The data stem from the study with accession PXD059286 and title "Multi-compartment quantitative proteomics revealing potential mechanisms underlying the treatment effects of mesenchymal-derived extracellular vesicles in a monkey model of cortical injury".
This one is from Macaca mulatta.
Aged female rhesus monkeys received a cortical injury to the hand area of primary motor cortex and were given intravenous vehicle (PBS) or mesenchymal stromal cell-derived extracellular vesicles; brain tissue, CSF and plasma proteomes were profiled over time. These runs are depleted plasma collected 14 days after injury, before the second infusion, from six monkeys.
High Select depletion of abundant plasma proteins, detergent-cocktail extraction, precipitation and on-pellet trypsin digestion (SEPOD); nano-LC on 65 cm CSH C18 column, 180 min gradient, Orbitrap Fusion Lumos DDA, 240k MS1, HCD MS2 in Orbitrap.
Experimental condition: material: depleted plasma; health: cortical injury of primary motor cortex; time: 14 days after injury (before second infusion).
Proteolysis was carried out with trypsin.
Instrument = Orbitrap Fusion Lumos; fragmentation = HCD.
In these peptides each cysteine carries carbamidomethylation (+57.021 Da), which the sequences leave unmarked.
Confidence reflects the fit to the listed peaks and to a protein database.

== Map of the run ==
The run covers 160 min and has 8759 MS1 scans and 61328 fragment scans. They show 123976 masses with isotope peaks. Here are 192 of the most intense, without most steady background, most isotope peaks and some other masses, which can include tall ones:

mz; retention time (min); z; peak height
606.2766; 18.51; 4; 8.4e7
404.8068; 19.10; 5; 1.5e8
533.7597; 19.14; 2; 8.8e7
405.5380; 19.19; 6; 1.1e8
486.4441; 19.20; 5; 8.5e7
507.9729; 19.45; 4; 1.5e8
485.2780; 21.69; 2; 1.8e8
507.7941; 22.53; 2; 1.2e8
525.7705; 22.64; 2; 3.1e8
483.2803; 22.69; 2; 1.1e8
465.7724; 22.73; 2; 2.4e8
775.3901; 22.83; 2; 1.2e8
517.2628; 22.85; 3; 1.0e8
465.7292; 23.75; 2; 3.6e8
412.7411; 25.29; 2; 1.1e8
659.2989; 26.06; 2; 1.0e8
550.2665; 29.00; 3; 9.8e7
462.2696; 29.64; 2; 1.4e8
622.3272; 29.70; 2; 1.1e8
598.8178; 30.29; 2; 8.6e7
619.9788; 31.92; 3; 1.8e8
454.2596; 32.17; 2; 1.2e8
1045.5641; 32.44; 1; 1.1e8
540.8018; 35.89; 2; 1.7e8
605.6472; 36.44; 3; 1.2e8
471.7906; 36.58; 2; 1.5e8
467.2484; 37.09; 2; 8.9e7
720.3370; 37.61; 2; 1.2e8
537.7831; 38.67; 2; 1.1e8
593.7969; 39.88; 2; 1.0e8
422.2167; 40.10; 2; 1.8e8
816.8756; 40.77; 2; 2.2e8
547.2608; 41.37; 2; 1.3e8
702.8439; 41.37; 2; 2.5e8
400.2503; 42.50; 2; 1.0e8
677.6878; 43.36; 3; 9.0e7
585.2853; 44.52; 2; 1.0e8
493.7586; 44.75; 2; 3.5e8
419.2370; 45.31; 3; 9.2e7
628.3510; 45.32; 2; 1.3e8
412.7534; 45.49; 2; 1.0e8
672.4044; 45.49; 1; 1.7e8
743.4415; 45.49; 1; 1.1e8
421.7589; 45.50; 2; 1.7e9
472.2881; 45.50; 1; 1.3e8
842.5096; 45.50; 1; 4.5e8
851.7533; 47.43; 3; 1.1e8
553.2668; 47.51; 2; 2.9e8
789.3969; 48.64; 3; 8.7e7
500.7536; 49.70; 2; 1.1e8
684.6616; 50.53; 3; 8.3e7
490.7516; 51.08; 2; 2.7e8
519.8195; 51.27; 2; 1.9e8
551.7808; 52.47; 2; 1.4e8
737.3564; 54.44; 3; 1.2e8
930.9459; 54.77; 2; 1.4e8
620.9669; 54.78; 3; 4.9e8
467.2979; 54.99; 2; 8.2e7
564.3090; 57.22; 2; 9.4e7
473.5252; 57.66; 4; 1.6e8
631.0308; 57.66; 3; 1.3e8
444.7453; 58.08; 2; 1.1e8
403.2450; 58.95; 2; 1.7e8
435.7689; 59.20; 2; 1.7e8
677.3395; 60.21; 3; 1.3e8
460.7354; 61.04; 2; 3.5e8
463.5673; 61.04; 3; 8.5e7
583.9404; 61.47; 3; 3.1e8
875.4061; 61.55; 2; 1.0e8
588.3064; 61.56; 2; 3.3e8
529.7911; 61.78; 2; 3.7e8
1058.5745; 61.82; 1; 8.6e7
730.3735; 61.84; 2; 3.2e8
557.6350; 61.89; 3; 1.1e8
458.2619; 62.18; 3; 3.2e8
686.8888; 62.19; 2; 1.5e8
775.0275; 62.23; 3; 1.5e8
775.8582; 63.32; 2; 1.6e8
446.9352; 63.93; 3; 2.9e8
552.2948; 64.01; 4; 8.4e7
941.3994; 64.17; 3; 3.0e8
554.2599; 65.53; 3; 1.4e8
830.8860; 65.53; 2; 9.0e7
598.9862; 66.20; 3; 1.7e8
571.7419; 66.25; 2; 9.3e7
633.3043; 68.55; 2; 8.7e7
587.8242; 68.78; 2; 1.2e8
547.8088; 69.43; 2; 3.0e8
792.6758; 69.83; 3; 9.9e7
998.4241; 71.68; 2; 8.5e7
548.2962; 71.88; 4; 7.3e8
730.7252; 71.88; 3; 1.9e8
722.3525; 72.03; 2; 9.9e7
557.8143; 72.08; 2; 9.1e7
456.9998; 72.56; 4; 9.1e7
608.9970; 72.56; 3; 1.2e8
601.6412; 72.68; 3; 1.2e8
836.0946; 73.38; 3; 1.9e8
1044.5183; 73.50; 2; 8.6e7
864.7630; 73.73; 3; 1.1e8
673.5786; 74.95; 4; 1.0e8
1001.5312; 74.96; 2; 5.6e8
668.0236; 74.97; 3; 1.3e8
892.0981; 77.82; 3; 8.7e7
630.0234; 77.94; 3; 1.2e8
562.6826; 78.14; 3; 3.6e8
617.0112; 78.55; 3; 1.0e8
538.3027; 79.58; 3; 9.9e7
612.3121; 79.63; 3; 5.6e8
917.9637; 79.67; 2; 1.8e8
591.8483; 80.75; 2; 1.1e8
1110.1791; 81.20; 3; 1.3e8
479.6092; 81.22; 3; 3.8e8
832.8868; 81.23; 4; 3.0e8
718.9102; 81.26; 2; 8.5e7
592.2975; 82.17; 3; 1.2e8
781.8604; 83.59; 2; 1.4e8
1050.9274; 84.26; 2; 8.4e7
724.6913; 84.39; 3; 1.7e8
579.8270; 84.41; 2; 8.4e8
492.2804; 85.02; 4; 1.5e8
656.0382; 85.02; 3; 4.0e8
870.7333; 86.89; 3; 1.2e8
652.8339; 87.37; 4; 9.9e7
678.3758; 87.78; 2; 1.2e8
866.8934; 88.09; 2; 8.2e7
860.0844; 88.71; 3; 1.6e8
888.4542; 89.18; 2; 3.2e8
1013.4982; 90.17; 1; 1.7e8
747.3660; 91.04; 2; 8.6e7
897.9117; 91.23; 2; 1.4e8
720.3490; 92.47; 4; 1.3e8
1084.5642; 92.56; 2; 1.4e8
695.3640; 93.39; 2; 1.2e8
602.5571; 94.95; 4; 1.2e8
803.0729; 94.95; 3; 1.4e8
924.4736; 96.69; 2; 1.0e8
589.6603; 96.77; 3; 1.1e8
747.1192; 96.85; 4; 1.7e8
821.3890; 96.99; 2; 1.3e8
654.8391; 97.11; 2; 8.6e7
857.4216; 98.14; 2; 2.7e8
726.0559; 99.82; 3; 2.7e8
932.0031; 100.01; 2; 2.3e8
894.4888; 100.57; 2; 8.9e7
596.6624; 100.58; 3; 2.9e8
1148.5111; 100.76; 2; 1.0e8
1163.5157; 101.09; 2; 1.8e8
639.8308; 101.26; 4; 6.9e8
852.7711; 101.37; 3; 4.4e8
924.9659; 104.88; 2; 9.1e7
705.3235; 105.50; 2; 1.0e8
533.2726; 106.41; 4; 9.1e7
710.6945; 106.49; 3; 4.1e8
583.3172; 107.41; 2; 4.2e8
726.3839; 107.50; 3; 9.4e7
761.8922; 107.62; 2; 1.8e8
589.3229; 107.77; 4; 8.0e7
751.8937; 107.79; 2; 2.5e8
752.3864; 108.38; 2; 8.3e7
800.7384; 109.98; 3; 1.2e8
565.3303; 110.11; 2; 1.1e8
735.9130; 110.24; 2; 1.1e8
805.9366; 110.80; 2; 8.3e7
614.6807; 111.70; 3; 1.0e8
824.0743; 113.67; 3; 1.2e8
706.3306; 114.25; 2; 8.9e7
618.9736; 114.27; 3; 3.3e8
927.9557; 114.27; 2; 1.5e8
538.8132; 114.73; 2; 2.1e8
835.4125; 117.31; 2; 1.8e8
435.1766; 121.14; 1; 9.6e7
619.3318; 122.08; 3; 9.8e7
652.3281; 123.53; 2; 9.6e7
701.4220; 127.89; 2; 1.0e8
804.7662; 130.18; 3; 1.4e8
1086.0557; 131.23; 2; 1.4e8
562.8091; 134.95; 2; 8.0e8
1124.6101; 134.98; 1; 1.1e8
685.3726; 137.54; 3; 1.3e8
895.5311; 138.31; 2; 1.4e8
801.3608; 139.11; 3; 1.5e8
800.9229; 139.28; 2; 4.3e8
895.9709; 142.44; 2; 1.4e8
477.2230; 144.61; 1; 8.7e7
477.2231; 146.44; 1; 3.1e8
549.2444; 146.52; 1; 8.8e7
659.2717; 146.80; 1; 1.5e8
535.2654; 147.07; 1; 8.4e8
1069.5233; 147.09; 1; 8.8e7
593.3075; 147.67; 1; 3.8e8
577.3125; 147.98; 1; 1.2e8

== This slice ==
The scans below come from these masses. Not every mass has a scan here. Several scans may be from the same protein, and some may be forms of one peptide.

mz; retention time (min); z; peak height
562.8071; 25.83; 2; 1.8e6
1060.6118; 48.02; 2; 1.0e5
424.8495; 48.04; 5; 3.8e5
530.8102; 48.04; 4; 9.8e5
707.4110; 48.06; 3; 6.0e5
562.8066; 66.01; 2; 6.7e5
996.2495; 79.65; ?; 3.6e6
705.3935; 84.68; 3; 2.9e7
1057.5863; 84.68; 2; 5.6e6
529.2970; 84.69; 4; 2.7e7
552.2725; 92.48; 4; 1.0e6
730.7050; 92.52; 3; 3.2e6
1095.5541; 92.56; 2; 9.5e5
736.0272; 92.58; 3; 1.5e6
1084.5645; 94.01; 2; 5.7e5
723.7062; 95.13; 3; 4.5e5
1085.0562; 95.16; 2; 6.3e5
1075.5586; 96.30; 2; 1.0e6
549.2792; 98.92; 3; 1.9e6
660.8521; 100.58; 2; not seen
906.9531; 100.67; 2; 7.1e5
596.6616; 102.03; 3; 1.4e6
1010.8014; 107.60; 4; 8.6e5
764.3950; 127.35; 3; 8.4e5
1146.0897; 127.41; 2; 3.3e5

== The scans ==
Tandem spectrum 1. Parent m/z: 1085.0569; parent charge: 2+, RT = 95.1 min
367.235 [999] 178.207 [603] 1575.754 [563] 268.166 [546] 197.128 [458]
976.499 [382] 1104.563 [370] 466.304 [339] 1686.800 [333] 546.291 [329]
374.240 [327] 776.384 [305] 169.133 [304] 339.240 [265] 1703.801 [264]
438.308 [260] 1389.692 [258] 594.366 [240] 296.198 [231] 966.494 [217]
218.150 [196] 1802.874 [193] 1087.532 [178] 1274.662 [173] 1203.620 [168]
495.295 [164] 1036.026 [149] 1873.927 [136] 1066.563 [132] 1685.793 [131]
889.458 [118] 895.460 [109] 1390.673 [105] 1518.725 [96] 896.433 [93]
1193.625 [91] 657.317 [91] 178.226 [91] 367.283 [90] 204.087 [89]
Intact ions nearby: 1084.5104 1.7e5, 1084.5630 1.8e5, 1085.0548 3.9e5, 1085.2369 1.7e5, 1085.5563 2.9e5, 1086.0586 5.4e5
Peptide call: VPVAVQGEDAVQSLTQ(deam)GDGVAK, probability 95%
Fragment matches:
367.235 [999](b(4)) 178.207 [603](?) 1575.754 [563](y(16)) 268.166 [546](int. PVA) 197.128 [458](b(2))
976.499 [382](y(10)) 1104.563 [370](y(11)) 466.304 [339](b(5)) 1686.800 [333](y(17)-NH3) 546.291 [329](y(6))
374.240 [327](y(4)) 776.384 [305](y(8)) 169.133 [304](a(2)) 339.240 [265](a(4)) 1703.801 [264](y(17))
438.308 [260](a(5)) 1389.692 [258](y(14)) 594.366 [240](b(6)) 296.198 [231](b(3)) 966.494 [217](b(10))
218.150 [196](y(2)) 1802.874 [193](y(18)) 1087.532 [178](y(11)-NH3) 1274.662 [173](y(13)) 1203.620 [168](y(12))
495.295 [164](int. PVAVQ) 1036.026 [149](?) 1873.927 [136](y(19)) 1066.563 [132](?) 1685.793 [131](y(17)-H2O)
889.458 [118](y(9)) 895.460 [109](b(9)) 1390.673 [105](?) 1518.725 [96](y(15)) 896.433 [93](?)
1193.625 [91](b(12)) 657.317 [91](y(7)-H2O) 178.226 [91](?) 367.283 [90](?) 204.087 [89](?)

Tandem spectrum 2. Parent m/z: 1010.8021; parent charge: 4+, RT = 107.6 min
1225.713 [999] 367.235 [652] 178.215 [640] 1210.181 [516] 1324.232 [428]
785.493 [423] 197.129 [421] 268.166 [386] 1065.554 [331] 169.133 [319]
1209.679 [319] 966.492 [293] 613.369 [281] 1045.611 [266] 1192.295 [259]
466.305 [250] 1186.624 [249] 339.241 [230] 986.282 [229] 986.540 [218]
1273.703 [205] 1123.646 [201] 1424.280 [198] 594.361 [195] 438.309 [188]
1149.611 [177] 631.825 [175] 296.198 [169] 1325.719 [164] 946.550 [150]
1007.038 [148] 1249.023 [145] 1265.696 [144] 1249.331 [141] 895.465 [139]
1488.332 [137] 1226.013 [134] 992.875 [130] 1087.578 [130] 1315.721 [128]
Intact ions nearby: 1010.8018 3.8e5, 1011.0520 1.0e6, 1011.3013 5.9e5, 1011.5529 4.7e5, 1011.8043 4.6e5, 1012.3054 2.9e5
Against scan 1, the neutral mass is about 1871.08 Da heavier. The peaks in common include scan 1's b(2), b(3), b(4), b(5), b(6), b(9) and b(10).
Peptide call: VPVAVQGEDAVQSLTQGDGVAKLSINTHPSQKPLSITVR, probability 90%
Fragment matches:
1225.713 [999](y(11)) 367.235 [652](b(4)) 178.215 [640](?) 1210.181 [516](y(23)++ isotope) 1324.232 [428](y(25)++)
785.493 [423](y(7)) 197.129 [421](b(2)) 268.166 [386](int. PVA) 1065.554 [331](b(11)) 169.133 [319](a(2))
1209.679 [319](y(23)++) 966.492 [293](b(10)) 613.369 [281](y(11)++) 1045.611 [266](y(19)++) 1192.295 [259](y(34)+++)
466.305 [250](b(5)) 1186.624 [249](?) 339.241 [230](a(4)) 986.282 [229](?) 986.540 [218](?)
1273.703 [205](y(24)++) 1123.646 [201](y(21)++) 1424.280 [198](y(27)++) 594.361 [195](b(6)) 438.309 [188](a(5))
1149.611 [177](y(33)+++) 631.825 [175](?) 296.198 [169](b(3)) 1325.719 [164](?) 946.550 [150](?)
1007.038 [148](?) 1249.023 [145](y(36)+++) 1265.696 [144](?) 1249.331 [141](?) 895.465 [139](b(9))
1488.332 [137](y(28)++) 1226.013 [134](?) 992.875 [130](?) 1087.578 [130](y(31)+++) 1315.721 [128](y(25)-NH3++)

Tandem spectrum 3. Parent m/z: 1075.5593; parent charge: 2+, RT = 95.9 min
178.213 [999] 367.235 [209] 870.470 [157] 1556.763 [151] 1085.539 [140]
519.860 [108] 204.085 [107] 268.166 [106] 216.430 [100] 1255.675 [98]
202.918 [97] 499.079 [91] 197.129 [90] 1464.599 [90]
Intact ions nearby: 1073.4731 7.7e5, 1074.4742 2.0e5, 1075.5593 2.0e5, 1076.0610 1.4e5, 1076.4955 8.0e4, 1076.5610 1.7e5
Peptide call: VPVAVQGEDAVQSLT(-h2o)QGDGVAK, probability 15% / VPVAVQGEDAVQSLTQGD(-h2o)GVAK, probability 15%
The peaks do not settle the modification site.
Fragment matches for the leading candidate:
178.213 [999](?) 367.235 [209](b(4)) 870.470 [157](y(9)) 1556.763 [151](y(16)) 1085.539 [140](?)
519.860 [108](?) 204.085 [107](?) 268.166 [106](int. PVA) 216.430 [100](?) 1255.675 [98](y(13))
202.918 [97](?) 499.079 [91](?) 197.129 [90](b(2)) 1464.599 [90](?)

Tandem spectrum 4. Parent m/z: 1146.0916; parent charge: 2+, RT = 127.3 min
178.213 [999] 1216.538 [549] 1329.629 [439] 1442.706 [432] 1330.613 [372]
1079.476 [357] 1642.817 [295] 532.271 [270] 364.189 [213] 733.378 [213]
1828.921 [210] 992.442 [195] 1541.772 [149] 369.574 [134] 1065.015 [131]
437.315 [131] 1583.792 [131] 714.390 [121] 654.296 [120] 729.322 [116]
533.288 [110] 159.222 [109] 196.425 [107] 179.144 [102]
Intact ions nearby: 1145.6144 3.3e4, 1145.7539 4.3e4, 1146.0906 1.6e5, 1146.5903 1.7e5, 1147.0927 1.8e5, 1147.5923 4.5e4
Peptide call: SLYVSVTVILHSGSDMVQAER, probability 99%
Fragment matches:
178.213 [999](?) 1216.538 [549](y(11)) 1329.629 [439](y(12)) 1442.706 [432](y(13)) 1330.613 [372](?)
1079.476 [357](y(10)) 1642.817 [295](y(15)) 532.271 [270](b(5)-H2O) 364.189 [213](b(3)) 733.378 [213](?)
1828.921 [210](y(17)) 992.442 [195](y(9)) 1541.772 [149](y(14)) 369.574 [134](?) 1065.015 [131](?)
437.315 [131](?) 1583.792 [131](?) 714.390 [121](?) 654.296 [120](?) 729.322 [116](?)
533.288 [110](?) 159.222 [109](?) 196.425 [107](?) 179.144 [102](?)

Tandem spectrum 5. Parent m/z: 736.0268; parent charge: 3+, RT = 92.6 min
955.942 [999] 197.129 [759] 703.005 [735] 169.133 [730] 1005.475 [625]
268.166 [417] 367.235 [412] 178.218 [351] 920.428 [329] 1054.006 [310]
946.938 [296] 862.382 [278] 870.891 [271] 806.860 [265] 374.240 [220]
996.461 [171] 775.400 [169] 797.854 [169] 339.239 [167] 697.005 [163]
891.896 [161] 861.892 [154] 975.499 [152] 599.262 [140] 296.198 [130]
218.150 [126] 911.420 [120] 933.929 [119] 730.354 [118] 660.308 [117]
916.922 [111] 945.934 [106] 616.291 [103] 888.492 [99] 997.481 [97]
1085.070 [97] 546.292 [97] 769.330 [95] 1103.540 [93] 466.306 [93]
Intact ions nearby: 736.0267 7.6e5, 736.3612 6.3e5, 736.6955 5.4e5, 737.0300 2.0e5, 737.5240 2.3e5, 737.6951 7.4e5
Against scan 1, the neutral mass is about 36.96 Da heavier. Recurring here: scan 1's b(2), b(3), b(4), b(5), y(2), y(4) and y(6).
Peptide call: VPVAVQGEDAVQSLTQGDGVAK and a calcium ion in place of two protons (+37.947 Da), position not fixed by the fragments, probability 90%
Fragment matches:
955.942 [999](y(19)++) 197.129 [759](b(2)) 703.005 [735](y(21)+++) 169.133 [730](a(2)) 1005.475 [625](y(20)++)
268.166 [417](int. PVA) 367.235 [412](b(4)) 178.218 [351](?) 920.428 [329](y(18)++) 1054.006 [310](y(21)++)
946.938 [296](y(19)-H2O++) 862.382 [278](y(17)-NH3++) 870.891 [271](y(17)++) 806.860 [265](y(16)++) 374.240 [220](y(4))
996.461 [171](y(20)-H2O++) 775.400 [169](y(8)) 797.854 [169](y(16)-H2O++) 339.239 [167](a(4)) 697.005 [163](?)
891.896 [161](?) 861.892 [154](y(17)-H2O++) 975.499 [152](y(10)) 599.262 [140](?) 296.198 [130](b(3))
218.150 [126](y(2)) 911.420 [120](y(18)-H2O++) 933.929 [119](?) 730.354 [118](precursor-NH3+++) 660.308 [117](?)
916.922 [111](?) 945.934 [106](?) 616.291 [103](?) 888.492 [99](y(9)) 997.481 [97](?)
1085.070 [97](?) 546.292 [97](y(6)) 769.330 [95](?) 1103.540 [93](precursor++) 466.306 [93](b(5))

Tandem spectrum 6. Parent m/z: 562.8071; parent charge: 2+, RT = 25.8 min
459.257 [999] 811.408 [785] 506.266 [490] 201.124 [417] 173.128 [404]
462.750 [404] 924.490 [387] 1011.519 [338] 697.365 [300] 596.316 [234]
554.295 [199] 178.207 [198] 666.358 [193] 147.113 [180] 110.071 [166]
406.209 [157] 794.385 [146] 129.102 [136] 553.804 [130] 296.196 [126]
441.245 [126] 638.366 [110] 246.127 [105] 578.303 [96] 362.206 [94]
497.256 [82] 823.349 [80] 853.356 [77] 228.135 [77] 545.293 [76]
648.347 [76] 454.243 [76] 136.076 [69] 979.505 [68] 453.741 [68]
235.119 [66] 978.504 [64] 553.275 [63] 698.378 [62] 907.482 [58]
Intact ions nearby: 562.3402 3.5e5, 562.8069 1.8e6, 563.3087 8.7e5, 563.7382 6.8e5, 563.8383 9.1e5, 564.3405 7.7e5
Peptide call: LSINTHPSQK, probability 99%
Fragment matches:
459.257 [999](y(4)) 811.408 [785](y(7)) 506.266 [490](y(9)++) 201.124 [417](b(2)) 173.128 [404](a(2))
462.750 [404](y(8)++) 924.490 [387](y(8)) 1011.519 [338](y(9)) 697.365 [300](y(6)) 596.316 [234](y(5))
554.295 [199](precursor-NH3++) 178.207 [198](?) 666.358 [193](b(6)) 147.113 [180](y(1)) 110.071 [166](imm. H)
406.209 [157](y(7)++) 794.385 [146](y(7)-NH3) 129.102 [136](y(1)-H2O) 553.804 [130](precursor-H2O++) 296.196 [126](b(3)-H2O)
441.245 [126](y(4)-H2O) 638.366 [110](a(6)) 246.127 [105](?) 578.303 [96](y(5)-H2O) 362.206 [94](y(3))
497.256 [82](y(9)-H2O++) 823.349 [80](?) 853.356 [77](?) 228.135 [77](int. IN) 545.293 [76](?)
648.347 [76](b(6)-H2O) 454.243 [76](y(8)-H2O++ isotope) 136.076 [69](?) 979.505 [68](b(9) isotope) 453.741 [68](y(8)-H2O++)
235.119 [66](int. HP) 978.504 [64](b(9)) 553.275 [63](?) 698.378 [62](?) 907.482 [58](?)

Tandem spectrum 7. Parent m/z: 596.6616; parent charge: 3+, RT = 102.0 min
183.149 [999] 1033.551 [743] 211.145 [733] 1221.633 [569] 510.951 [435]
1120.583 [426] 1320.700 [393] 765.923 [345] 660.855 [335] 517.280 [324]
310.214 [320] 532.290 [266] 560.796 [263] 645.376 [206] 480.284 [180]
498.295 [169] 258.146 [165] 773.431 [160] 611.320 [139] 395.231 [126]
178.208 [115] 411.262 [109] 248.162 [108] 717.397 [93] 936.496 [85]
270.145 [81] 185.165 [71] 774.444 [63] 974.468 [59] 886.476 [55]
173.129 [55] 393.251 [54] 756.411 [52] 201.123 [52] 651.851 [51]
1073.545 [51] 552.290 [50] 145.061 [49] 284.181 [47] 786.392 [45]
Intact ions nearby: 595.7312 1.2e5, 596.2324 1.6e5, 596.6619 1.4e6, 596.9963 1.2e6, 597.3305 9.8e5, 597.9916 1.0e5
Peptide call: SGIPIVTSPYQIHFTK, probability 99%
Fragment matches:
183.149 [999](int. IP-CO) 1033.551 [743](y(8)) 211.145 [733](int. IP) 1221.633 [569](y(10)) 510.951 [435](y(13)+++)
1120.583 [426](y(9)) 1320.700 [393](y(11)) 765.923 [345](y(13)++) 660.855 [335](y(11)++) 517.280 [324](y(8)++)
310.214 [320](int. PIV) 532.290 [266](y(4)) 560.796 [263](y(9)++) 645.376 [206](y(5)) 480.284 [180](?)
498.295 [169](int. PIVTS) 258.146 [165](b(3)) 773.431 [160](y(6)) 611.320 [139](y(10)++) 395.231 [126](y(3))
178.208 [115](?) 411.262 [109](int. PIVT) 248.162 [108](y(2)) 717.397 [93](y(12)++) 936.496 [85](y(7))
270.145 [81](?) 185.165 [71](?) 774.444 [63](?) 974.468 [59](?) 886.476 [55](?)
173.129 [55](int. VT-CO) 393.251 [54](?) 756.411 [52](y(6)-NH3) 201.123 [52](int. VT) 651.851 [51](y(11)-H2O++)
1073.545 [51](?) 552.290 [50](?) 145.061 [49](b(2)) 284.181 [47](?) 786.392 [45](int. PYQIHF)

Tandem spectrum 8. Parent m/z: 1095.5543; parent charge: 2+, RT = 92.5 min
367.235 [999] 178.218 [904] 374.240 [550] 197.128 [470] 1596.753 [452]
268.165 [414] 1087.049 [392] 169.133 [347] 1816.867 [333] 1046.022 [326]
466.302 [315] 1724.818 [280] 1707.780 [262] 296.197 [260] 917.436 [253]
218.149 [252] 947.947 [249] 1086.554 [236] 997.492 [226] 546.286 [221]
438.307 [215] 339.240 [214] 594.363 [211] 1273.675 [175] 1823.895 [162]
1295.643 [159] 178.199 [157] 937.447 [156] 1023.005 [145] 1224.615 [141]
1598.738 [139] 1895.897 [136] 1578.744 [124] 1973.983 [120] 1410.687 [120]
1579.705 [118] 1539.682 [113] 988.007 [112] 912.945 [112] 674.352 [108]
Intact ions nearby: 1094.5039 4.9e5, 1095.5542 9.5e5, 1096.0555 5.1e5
Compared with scan 5, this peptide measures about 15.96 Da lighter. Recurring here: that scan's b(2), b(3), b(4), b(5), y(2), y(4) and y(6). Shifted by that mass, divided by the ion's charge: that scan's y(19)++ to 947.947, y(20)++ to 997.492, y(21)++ to 1046.022.
Peptide call: VPVAVQGEDAVQSLTQGDGVAK and a sodium ion in place of a proton (+21.982 Da), position not fixed by the fragments, probability 90%
Fragment matches:
367.235 [999](b(4)) 178.218 [904](?) 374.240 [550](y(4)) 197.128 [470](b(2)) 1596.753 [452](y(16))
268.165 [414](int. PVA) 1087.049 [392](precursor-NH3++) 169.133 [347](a(2)) 1816.867 [333](b(18)) 1046.022 [326](y(21)++)
466.302 [315](b(5)) 1724.818 [280](y(17)) 1707.780 [262](y(17)-NH3) 296.197 [260](b(3)) 917.436 [253](b(9))
218.149 [252](y(2)) 947.947 [249](y(19)++) 1086.554 [236](precursor-H2O++) 997.492 [226](y(20)++) 546.286 [221](y(6))
438.307 [215](a(5)) 339.240 [214](a(4)) 594.363 [211](b(6)) 1273.675 [175](y(13)) 1823.895 [162](y(18))
1295.643 [159](?) 178.199 [157](?) 937.447 [156](?) 1023.005 [145](?) 1224.615 [141](?)
1598.738 [139](?) 1895.897 [136](?) 1578.744 [124](y(16)-H2O) 1973.983 [120](?) 1410.687 [120](y(14))
1579.705 [118](y(16)-NH3) 1539.682 [113](?) 988.007 [112](?) 912.945 [112](?) 674.352 [108](y(7))

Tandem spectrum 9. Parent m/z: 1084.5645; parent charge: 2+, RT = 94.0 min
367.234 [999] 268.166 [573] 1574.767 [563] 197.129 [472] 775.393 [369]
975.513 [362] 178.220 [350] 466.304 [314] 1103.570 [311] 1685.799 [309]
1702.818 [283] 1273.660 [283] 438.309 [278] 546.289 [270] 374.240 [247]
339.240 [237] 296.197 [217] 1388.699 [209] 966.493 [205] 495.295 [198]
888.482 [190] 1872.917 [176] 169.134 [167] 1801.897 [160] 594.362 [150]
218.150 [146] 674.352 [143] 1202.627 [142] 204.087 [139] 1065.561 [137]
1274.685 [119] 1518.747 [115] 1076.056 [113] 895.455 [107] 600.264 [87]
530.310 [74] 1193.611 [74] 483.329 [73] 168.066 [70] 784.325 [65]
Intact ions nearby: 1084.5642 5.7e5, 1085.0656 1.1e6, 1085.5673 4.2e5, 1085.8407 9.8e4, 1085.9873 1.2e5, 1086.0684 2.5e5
Relative to scan 1, this peptide measures about 0.98 Da lighter. Shared peaks include scan 1's b(5), b(6), b(9), b(10), b(12), y(2), y(4) and y(6). Shifted by that mass: scan 1's y(8) to 775.393, y(9) to 888.482, y(10) to 975.513, y(11) to 1103.570, y(12) to 1202.627.
Peptide call: VPVAVQGEDAVQSLTQGDGVAK, probability 99%
Fragment matches:
367.234 [999](b(4)) 268.166 [573](int. PVA) 1574.767 [563](y(16)) 197.129 [472](b(2)) 775.393 [369](y(8))
975.513 [362](y(10)) 178.220 [350](?) 466.304 [314](b(5)) 1103.570 [311](y(11)) 1685.799 [309](y(17)-NH3)
1702.818 [283](y(17)) 1273.660 [283](?) 438.309 [278](a(5)) 546.289 [270](y(6)) 374.240 [247](y(4))
339.240 [237](a(4)) 296.197 [217](b(3)) 1388.699 [209](y(14)) 966.493 [205](b(10)) 495.295 [198](int. PVAVQ)
888.482 [190](y(9)) 1872.917 [176](y(19)) 169.134 [167](a(2)) 1801.897 [160](y(18)) 594.362 [150](b(6))
218.150 [146](y(2)) 674.352 [143](y(7)) 1202.627 [142](y(12)) 204.087 [139](?) 1065.561 [137](b(11))
1274.685 [119](?) 1518.747 [115](?) 1076.056 [113](precursor-NH3++) 895.455 [107](b(9)) 600.264 [87](?)
530.310 [74](?) 1193.611 [74](b(12)) 483.329 [73](?) 168.066 [70](?) 784.325 [65](?)

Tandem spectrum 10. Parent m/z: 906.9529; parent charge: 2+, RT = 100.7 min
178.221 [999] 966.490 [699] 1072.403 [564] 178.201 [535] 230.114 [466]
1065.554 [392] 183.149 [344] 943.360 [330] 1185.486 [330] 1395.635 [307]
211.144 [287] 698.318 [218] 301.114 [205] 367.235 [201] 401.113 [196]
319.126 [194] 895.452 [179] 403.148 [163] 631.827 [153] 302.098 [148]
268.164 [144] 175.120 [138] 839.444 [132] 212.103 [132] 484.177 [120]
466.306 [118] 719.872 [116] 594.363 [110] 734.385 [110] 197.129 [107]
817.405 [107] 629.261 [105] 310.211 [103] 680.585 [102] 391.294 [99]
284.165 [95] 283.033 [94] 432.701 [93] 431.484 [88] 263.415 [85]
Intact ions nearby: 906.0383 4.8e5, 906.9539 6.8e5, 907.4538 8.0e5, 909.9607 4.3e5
Against scan 9, this peptide measures about 355.22 Da lighter. Shared peaks include that scan's b(2), b(4), b(5), b(6), b(9), b(10) and b(11). Moved by the same mass: scan 9's y(7) to 319.126 (y(3) here).
Peptide call: VPVAVQGEDAVQSLTQGD, probability 90%
Fragment matches:
178.221 [999](?) 966.490 [699](b(10)) 1072.403 [564](?) 178.201 [535](?) 230.114 [466](?)
1065.554 [392](b(11)) 183.149 [344](?) 943.360 [330](?) 1185.486 [330](?) 1395.635 [307](?)
211.144 [287](?) 698.318 [218](?) 301.114 [205](y(3)-H2O) 367.235 [201](b(4)) 401.113 [196](?)
319.126 [194](y(3)) 895.452 [179](b(9)) 403.148 [163](y(4)-NH3) 631.827 [153](?) 302.098 [148](y(3)-NH3)
268.164 [144](int. PVA) 175.120 [138](?) 839.444 [132](?) 212.103 [132](?) 484.177 [120](?)
466.306 [118](b(5)) 719.872 [116](?) 594.363 [110](b(6)) 734.385 [110](?) 197.129 [107](b(2))
817.405 [107](?) 629.261 [105](?) 310.211 [103](?) 680.585 [102](?) 391.294 [99](?)
284.165 [95](?) 283.033 [94](?) 432.701 [93](?) 431.484 [88](?) 263.415 [85](?)

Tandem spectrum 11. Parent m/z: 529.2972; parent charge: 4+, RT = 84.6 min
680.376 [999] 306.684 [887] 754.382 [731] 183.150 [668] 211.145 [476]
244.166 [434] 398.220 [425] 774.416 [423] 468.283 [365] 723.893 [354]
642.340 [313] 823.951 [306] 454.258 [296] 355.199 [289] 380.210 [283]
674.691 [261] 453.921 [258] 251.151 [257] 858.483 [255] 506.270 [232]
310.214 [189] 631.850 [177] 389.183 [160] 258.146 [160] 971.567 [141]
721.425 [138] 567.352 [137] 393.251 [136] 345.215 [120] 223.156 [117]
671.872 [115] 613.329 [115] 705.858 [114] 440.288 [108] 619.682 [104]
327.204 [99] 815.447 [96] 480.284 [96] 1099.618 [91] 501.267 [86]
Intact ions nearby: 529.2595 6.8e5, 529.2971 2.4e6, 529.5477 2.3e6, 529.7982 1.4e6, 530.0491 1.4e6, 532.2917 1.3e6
Against scan 7, this peptide measures about 326.20 Da heavier. Shared peaks include scan 7's b(3). Moved by the same mass, divided by the ion's charge: that scan's y(3) to 721.425 (y(6) here), y(4) to 858.483 (y(7) here), y(5) to 971.567 (y(8) here), y(8)++ to 680.376 (y(11)++ here), y(9)++ to 723.893 (y(12)++ here).
Peptide call: SGIPIVTSPYQIHFTKTPK, probability 99%
Fragment matches:
680.376 [999](y(11)++) 306.684 [887](?) 754.382 [731](?) 183.150 [668](int. IP-CO) 211.145 [476](int. IP)
244.166 [434](y(2)) 398.220 [425](int. IHF) 774.416 [423](y(13)++) 468.283 [365](b(5)) 723.893 [354](y(12)++)
642.340 [313](?) 823.951 [306](y(14)++) 454.258 [296](y(11)+++ isotope) 355.199 [289](b(4)) 380.210 [283](?)
674.691 [261](?) 453.921 [258](y(11)+++) 251.151 [257](int. IH) 858.483 [255](y(7)) 506.270 [232](?)
310.214 [189](int. PIV) 631.850 [177](y(10)++) 389.183 [160](int. PYQ) 258.146 [160](b(3)) 971.567 [141](y(8))
721.425 [138](y(6)) 567.352 [137](b(6)) 393.251 [136](?) 345.215 [120](y(3)) 223.156 [117](int. IH-CO)
671.872 [115](?) 613.329 [115](?) 705.858 [114](?) 440.288 [108](a(5)) 619.682 [104](y(16)+++)
327.204 [99](y(3)-H2O) 815.447 [96](?) 480.284 [96](?) 1099.618 [91](?) 501.267 [86](?)

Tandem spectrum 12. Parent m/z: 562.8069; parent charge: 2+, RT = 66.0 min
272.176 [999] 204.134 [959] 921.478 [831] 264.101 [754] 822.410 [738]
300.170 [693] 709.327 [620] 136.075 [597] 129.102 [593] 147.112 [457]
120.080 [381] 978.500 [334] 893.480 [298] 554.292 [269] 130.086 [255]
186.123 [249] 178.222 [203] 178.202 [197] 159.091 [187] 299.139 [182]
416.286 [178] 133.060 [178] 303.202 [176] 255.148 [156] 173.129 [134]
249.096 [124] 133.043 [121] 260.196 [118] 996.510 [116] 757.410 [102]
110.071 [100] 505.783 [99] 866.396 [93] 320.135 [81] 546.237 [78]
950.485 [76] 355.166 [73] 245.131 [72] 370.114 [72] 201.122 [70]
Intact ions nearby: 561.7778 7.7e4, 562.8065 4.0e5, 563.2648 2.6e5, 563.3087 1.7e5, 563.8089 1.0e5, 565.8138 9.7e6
Peptide call: NPRPEDLVGK, probability 99%
Fragment matches:
272.176 [999](?) 204.134 [959](y(2)) 921.478 [831](b(8)) 264.101 [754](?) 822.410 [738](b(7))
300.170 [693](?) 709.327 [620](b(6)) 136.075 [597](?) 129.102 [593](y(1)-H2O) 147.112 [457](y(1))
120.080 [381](?) 978.500 [334](b(9)) 893.480 [298](a(8)) 554.292 [269](precursor-NH3++) 130.086 [255](y(1)-NH3)
186.123 [249](y(2)-H2O) 178.222 [203](?) 178.202 [197](?) 159.091 [187](?) 299.139 [182](?)
416.286 [178](y(4)) 133.060 [178](?) 303.202 [176](y(3)) 255.148 [156](?) 173.129 [134](?)
249.096 [124](?) 133.043 [121](?) 260.196 [118](?) 996.510 [116](?) 757.410 [102](y(7))
110.071 [100](?) 505.783 [99](y(9)++) 866.396 [93](?) 320.135 [81](?) 546.237 [78](?)
950.485 [76](?) 355.166 [73](b(6)++) 245.131 [72](?) 370.114 [72](?) 201.122 [70](?)

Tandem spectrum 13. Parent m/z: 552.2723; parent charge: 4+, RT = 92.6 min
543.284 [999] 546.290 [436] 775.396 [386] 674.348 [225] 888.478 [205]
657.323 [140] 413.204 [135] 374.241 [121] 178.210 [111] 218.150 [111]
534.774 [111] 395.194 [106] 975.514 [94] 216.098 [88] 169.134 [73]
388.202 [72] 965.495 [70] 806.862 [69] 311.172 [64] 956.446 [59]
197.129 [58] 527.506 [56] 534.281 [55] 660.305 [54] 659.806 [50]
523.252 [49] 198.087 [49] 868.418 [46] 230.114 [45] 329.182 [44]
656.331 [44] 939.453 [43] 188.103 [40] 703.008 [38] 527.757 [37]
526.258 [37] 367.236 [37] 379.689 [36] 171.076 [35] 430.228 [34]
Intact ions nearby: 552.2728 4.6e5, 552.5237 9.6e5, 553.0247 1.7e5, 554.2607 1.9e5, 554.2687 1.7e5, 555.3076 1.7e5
Peptide call: VPVAVQGEDAVQSLTQGDGVAK with a calcium ion in place of two protons (+37.947 Da) (unlocalised), probability 40%
Fragment matches:
543.284 [999](y(11)-H2O++) 546.290 [436](y(6)) 775.396 [386](y(8)) 674.348 [225](y(7)) 888.478 [205](y(9))
657.323 [140](y(7)-NH3) 413.204 [135](?) 374.241 [121](y(4)) 178.210 [111](?) 218.150 [111](y(2))
534.774 [111](?) 395.194 [106](?) 975.514 [94](y(10)) 216.098 [88](int. QS) 169.134 [73](a(2))
388.202 [72](y(8)++) 965.495 [70](?) 806.862 [69](y(16)++) 311.172 [64](int. QSL-H2O) 956.446 [59](?)
197.129 [58](b(2)) 527.506 [56](y(21)++++) 534.281 [55](?) 660.305 [54](?) 659.806 [50](?)
523.252 [49](?) 198.087 [49](int. QS-H2O) 868.418 [46](?) 230.114 [45](int. TQ) 329.182 [44](int. QSL)
656.331 [44](y(7)-H2O) 939.453 [43](?) 188.103 [40](int. QS-CO) 703.008 [38](?) 527.757 [37](y(21)++++ isotope)
526.258 [37](?) 367.236 [37](b(4)) 379.689 [36](y(8)-NH3++) 171.076 [35](?) 430.228 [34](int. QSLT)

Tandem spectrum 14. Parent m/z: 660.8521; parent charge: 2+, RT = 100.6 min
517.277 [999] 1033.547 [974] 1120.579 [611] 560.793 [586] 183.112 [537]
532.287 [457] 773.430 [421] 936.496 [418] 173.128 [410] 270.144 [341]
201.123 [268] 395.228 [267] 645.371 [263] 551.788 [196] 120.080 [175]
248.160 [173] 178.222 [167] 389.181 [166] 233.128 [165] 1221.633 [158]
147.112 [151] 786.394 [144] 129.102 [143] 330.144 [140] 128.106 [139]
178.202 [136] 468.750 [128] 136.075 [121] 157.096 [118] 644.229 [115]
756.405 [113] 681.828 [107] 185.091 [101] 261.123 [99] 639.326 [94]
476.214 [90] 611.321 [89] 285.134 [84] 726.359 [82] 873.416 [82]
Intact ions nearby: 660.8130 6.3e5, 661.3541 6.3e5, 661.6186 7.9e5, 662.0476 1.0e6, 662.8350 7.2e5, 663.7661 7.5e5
Relative to scan 7, the neutral mass is about 467.27 Da lighter. The peaks in common include that scan's y(6), y(7), y(8), y(8)++, y(9), y(9)++, y(10) and y(10)++.
Peptide call: VTSPYQIHFTK, probability 99%
Fragment matches:
517.277 [999](y(8)++) 1033.547 [974](y(8)) 1120.579 [611](y(9)) 560.793 [586](y(9)++) 183.112 [537](b(2)-H2O)
532.287 [457](y(4)) 773.430 [421](y(6)) 936.496 [418](y(7)) 173.128 [410](a(2)) 270.144 [341](b(3)-H2O)
201.123 [268](b(2)) 395.228 [267](y(3)) 645.371 [263](y(5)) 551.788 [196](y(9)-H2O++) 120.080 [175](imm. F)
248.160 [173](y(2)) 178.222 [167](?) 389.181 [166](int. PYQ) 233.128 [165](int. PY-CO) 1221.633 [158](y(10))
147.112 [151](y(1)) 786.394 [144](int. PYQIHF) 129.102 [143](y(1)-H2O) 330.144 [140](?) 128.106 [139](?)
178.202 [136](?) 468.750 [128](y(7)++) 136.075 [121](imm. Y) 157.096 [118](int. SP-CO) 644.229 [115](?)
756.405 [113](y(6)-NH3) 681.828 [107](?) 185.091 [101](int. SP) 261.123 [99](int. PY) 639.326 [94](int. PYQIH)
476.214 [90](int. SPYQ) 611.321 [89](y(10)++) 285.134 [84](int. HF) 726.359 [82](?) 873.416 [82](?)

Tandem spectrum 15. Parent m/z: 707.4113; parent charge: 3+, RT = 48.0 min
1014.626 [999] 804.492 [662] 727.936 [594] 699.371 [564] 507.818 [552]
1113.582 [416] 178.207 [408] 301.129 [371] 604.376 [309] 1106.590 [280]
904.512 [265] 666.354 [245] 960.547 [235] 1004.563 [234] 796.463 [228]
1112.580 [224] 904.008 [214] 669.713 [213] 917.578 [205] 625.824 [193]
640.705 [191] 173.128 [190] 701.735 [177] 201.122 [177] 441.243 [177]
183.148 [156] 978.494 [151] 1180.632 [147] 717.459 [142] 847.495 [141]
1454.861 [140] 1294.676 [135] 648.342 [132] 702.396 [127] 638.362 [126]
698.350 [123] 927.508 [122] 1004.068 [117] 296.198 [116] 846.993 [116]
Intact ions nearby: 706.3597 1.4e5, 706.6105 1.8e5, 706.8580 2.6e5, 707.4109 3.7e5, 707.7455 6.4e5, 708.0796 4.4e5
Against scan 6, this peptide measures about 995.61 Da heavier. Recurring here: scan 6's b(2), b(6) and b(9). Shifted by that mass, divided by the ion's charge: scan 6's y(4) to 1454.861 (y(13) here), y(7)++ to 904.008 (y(16)++ here), y(8)++ to 960.547 (y(17)++ here), y(9)++ to 1004.068 (y(18)++ here).
Peptide call: LSINTHPSQKPLSITVRTK, probability 99%
Fragment matches:
1014.626 [999](y(9)) 804.492 [662](y(7)) 727.936 [594](y(13)++) 699.371 [564](?) 507.818 [552](y(9)++)
1113.582 [416](?) 178.207 [408](?) 301.129 [371](?) 604.376 [309](y(5)) 1106.590 [280](b(10))
904.512 [265](y(16)++ isotope) 666.354 [245](b(6)) 960.547 [235](y(17)++) 1004.563 [234](y(18)++ isotope) 796.463 [228](y(14)++)
1112.580 [224](?) 904.008 [214](y(16)++) 669.713 [213](y(18)+++) 917.578 [205](y(8)) 625.824 [193](?)
640.705 [191](y(17)+++) 173.128 [190](a(2)) 701.735 [177](precursor-NH3+++) 201.122 [177](b(2)) 441.243 [177](int. PSQK)
183.148 [156](?) 978.494 [151](b(9)) 1180.632 [147](?) 717.459 [142](y(6)) 847.495 [141](y(15)++ isotope)
1454.861 [140](y(13)) 1294.676 [135](?) 648.342 [132](b(6)-H2O) 702.396 [127](?) 638.362 [126](a(6))
698.350 [123](?) 927.508 [122](?) 1004.068 [117](y(18)++) 296.198 [116](b(3)-H2O) 846.993 [116](y(15)++)

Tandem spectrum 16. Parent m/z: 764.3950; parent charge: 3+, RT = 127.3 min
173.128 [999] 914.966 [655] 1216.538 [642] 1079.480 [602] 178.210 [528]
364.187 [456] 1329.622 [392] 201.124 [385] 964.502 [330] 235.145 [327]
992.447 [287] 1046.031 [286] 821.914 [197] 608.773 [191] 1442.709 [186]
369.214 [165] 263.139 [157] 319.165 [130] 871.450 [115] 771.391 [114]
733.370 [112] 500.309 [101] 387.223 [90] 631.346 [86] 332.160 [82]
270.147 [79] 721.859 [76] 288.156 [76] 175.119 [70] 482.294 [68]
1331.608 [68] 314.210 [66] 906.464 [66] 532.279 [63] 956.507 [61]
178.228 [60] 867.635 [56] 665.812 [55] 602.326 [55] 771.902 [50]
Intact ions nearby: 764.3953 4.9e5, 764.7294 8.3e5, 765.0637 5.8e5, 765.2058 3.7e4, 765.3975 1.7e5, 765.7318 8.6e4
The same neutral mass as scan 4, in a different charge state and at about the same time. The peaks in common include that scan's b(3), y(9), y(10), y(11), y(12) and y(13).
Peptide call: SLYVSVTVILHSGSDMVQAER, probability 99%
Fragment matches:
173.128 [999](a(2)) 914.966 [655](y(17)++) 1216.538 [642](y(11)) 1079.480 [602](y(10)) 178.210 [528](?)
364.187 [456](b(3)) 1329.622 [392](y(12)) 201.124 [385](b(2)) 964.502 [330](y(18)++) 235.145 [327](int. YV-CO)
992.447 [287](y(9)) 1046.031 [286](y(19)++) 821.914 [197](y(15)++) 608.773 [191](y(11)++) 1442.709 [186](y(13))
369.214 [165](?) 263.139 [157](int. YV) 319.165 [130](?) 871.450 [115](y(16)++) 771.391 [114](y(14)++)
733.370 [112](y(6)) 500.309 [101](?) 387.223 [90](int. VSVT) 631.346 [86](b(6)-H2O) 332.160 [82](?)
270.147 [79](int. SVT-H2O) 721.859 [76](y(13)++) 288.156 [76](int. SVT) 175.119 [70](y(1)) 482.294 [68](?)
1331.608 [68](?) 314.210 [66](int. TVI) 906.464 [66](?) 532.279 [63](b(5)-H2O) 956.507 [61](?)
178.228 [60](?) 867.635 [56](?) 665.812 [55](?) 602.326 [55](y(5)) 771.902 [50](?)

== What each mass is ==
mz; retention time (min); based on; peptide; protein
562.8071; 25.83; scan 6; LSINTHPSQK; Complement C3 (H9EXI6)
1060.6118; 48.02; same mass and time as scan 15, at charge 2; LSINTHPSQKPLSITVRTK; Complement C3 (H9EXI6)
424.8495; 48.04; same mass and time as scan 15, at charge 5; LSINTHPSQKPLSITVRTK; Complement C3 (H9EXI6)
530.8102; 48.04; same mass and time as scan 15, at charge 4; LSINTHPSQKPLSITVRTK; Complement C3 (H9EXI6)
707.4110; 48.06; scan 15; LSINTHPSQKPLSITVRTK; Complement C3 (H9EXI6)
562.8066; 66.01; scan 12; NPRPEDLVGK; Complement C3 (H9EXI6)
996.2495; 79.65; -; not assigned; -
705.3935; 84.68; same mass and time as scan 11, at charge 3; SGIPIVTSPYQIHFTKTPK; Complement C3 (H9EXI6)
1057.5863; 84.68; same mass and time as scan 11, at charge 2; SGIPIVTSPYQIHFTKTPK; Complement C3 (H9EXI6)
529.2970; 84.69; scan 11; SGIPIVTSPYQIHFTKTPK; Complement C3 (H9EXI6)
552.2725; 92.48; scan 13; VPVAVQGEDAVQSLTQGDGVAK with a calcium ion in place of two protons (+37.947 Da) (unlocalised) (only a guess); Complement C3 (H9EXI6), if the peptide is right
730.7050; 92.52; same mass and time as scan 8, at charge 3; VPVAVQGEDAVQSLTQGDGVAK with a sodium ion in place of a proton (+21.982 Da); the site is not settled; Complement C3 (H9EXI6)
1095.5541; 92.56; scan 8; VPVAVQGEDAVQSLTQGDGVAK and a sodium ion in place of a proton (+21.982 Da), position not fixed by the fragments; Complement C3 (H9EXI6)
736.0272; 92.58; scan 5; VPVAVQGEDAVQSLTQGDGVAK plus a calcium ion in place of two protons (+37.947 Da), site not determined; Complement C3 (H9EXI6)
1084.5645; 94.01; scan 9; VPVAVQGEDAVQSLTQGDGVAK; Complement C3 (H9EXI6)
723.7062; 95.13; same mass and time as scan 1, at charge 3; VPVAVQGEDAVQSLTQ(deam)GDGVAK; Complement C3 (H9EXI6)
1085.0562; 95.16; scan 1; VPVAVQGEDAVQSLTQ(deam)GDGVAK; Complement C3 (H9EXI6)
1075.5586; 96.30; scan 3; VPVAVQGEDAVQSLT(-h2o)QGDGVAK (only a guess); Complement C3 (H9EXI6), if the peptide is right
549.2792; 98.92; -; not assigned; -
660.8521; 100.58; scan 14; VTSPYQIHFTK; Complement C3 (H9EXI6)
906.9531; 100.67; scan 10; VPVAVQGEDAVQSLTQGD; Complement C3 (H9EXI6)
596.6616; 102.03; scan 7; SGIPIVTSPYQIHFTK; Complement C3 (H9EXI6)
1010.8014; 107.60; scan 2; VPVAVQGEDAVQSLTQGDGVAKLSINTHPSQKPLSITVR; Complement C3 (H9EXI6)
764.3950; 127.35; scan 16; SLYVSVTVILHSGSDMVQAER; Complement C3 (H9EXI6)
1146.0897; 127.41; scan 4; SLYVSVTVILHSGSDMVQAER; Complement C3 (H9EXI6)

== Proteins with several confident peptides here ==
- Scans 1, 2, 4, 5, 6, 7, 8, 9, 10, 11, 12, 14, 15 and 16: 10 peptides of Complement C3 (C3, H9EXI6). These scans cover residues 313-362 and 387-427 of its 1663 residues. Scans 3 and 13 may belong here too.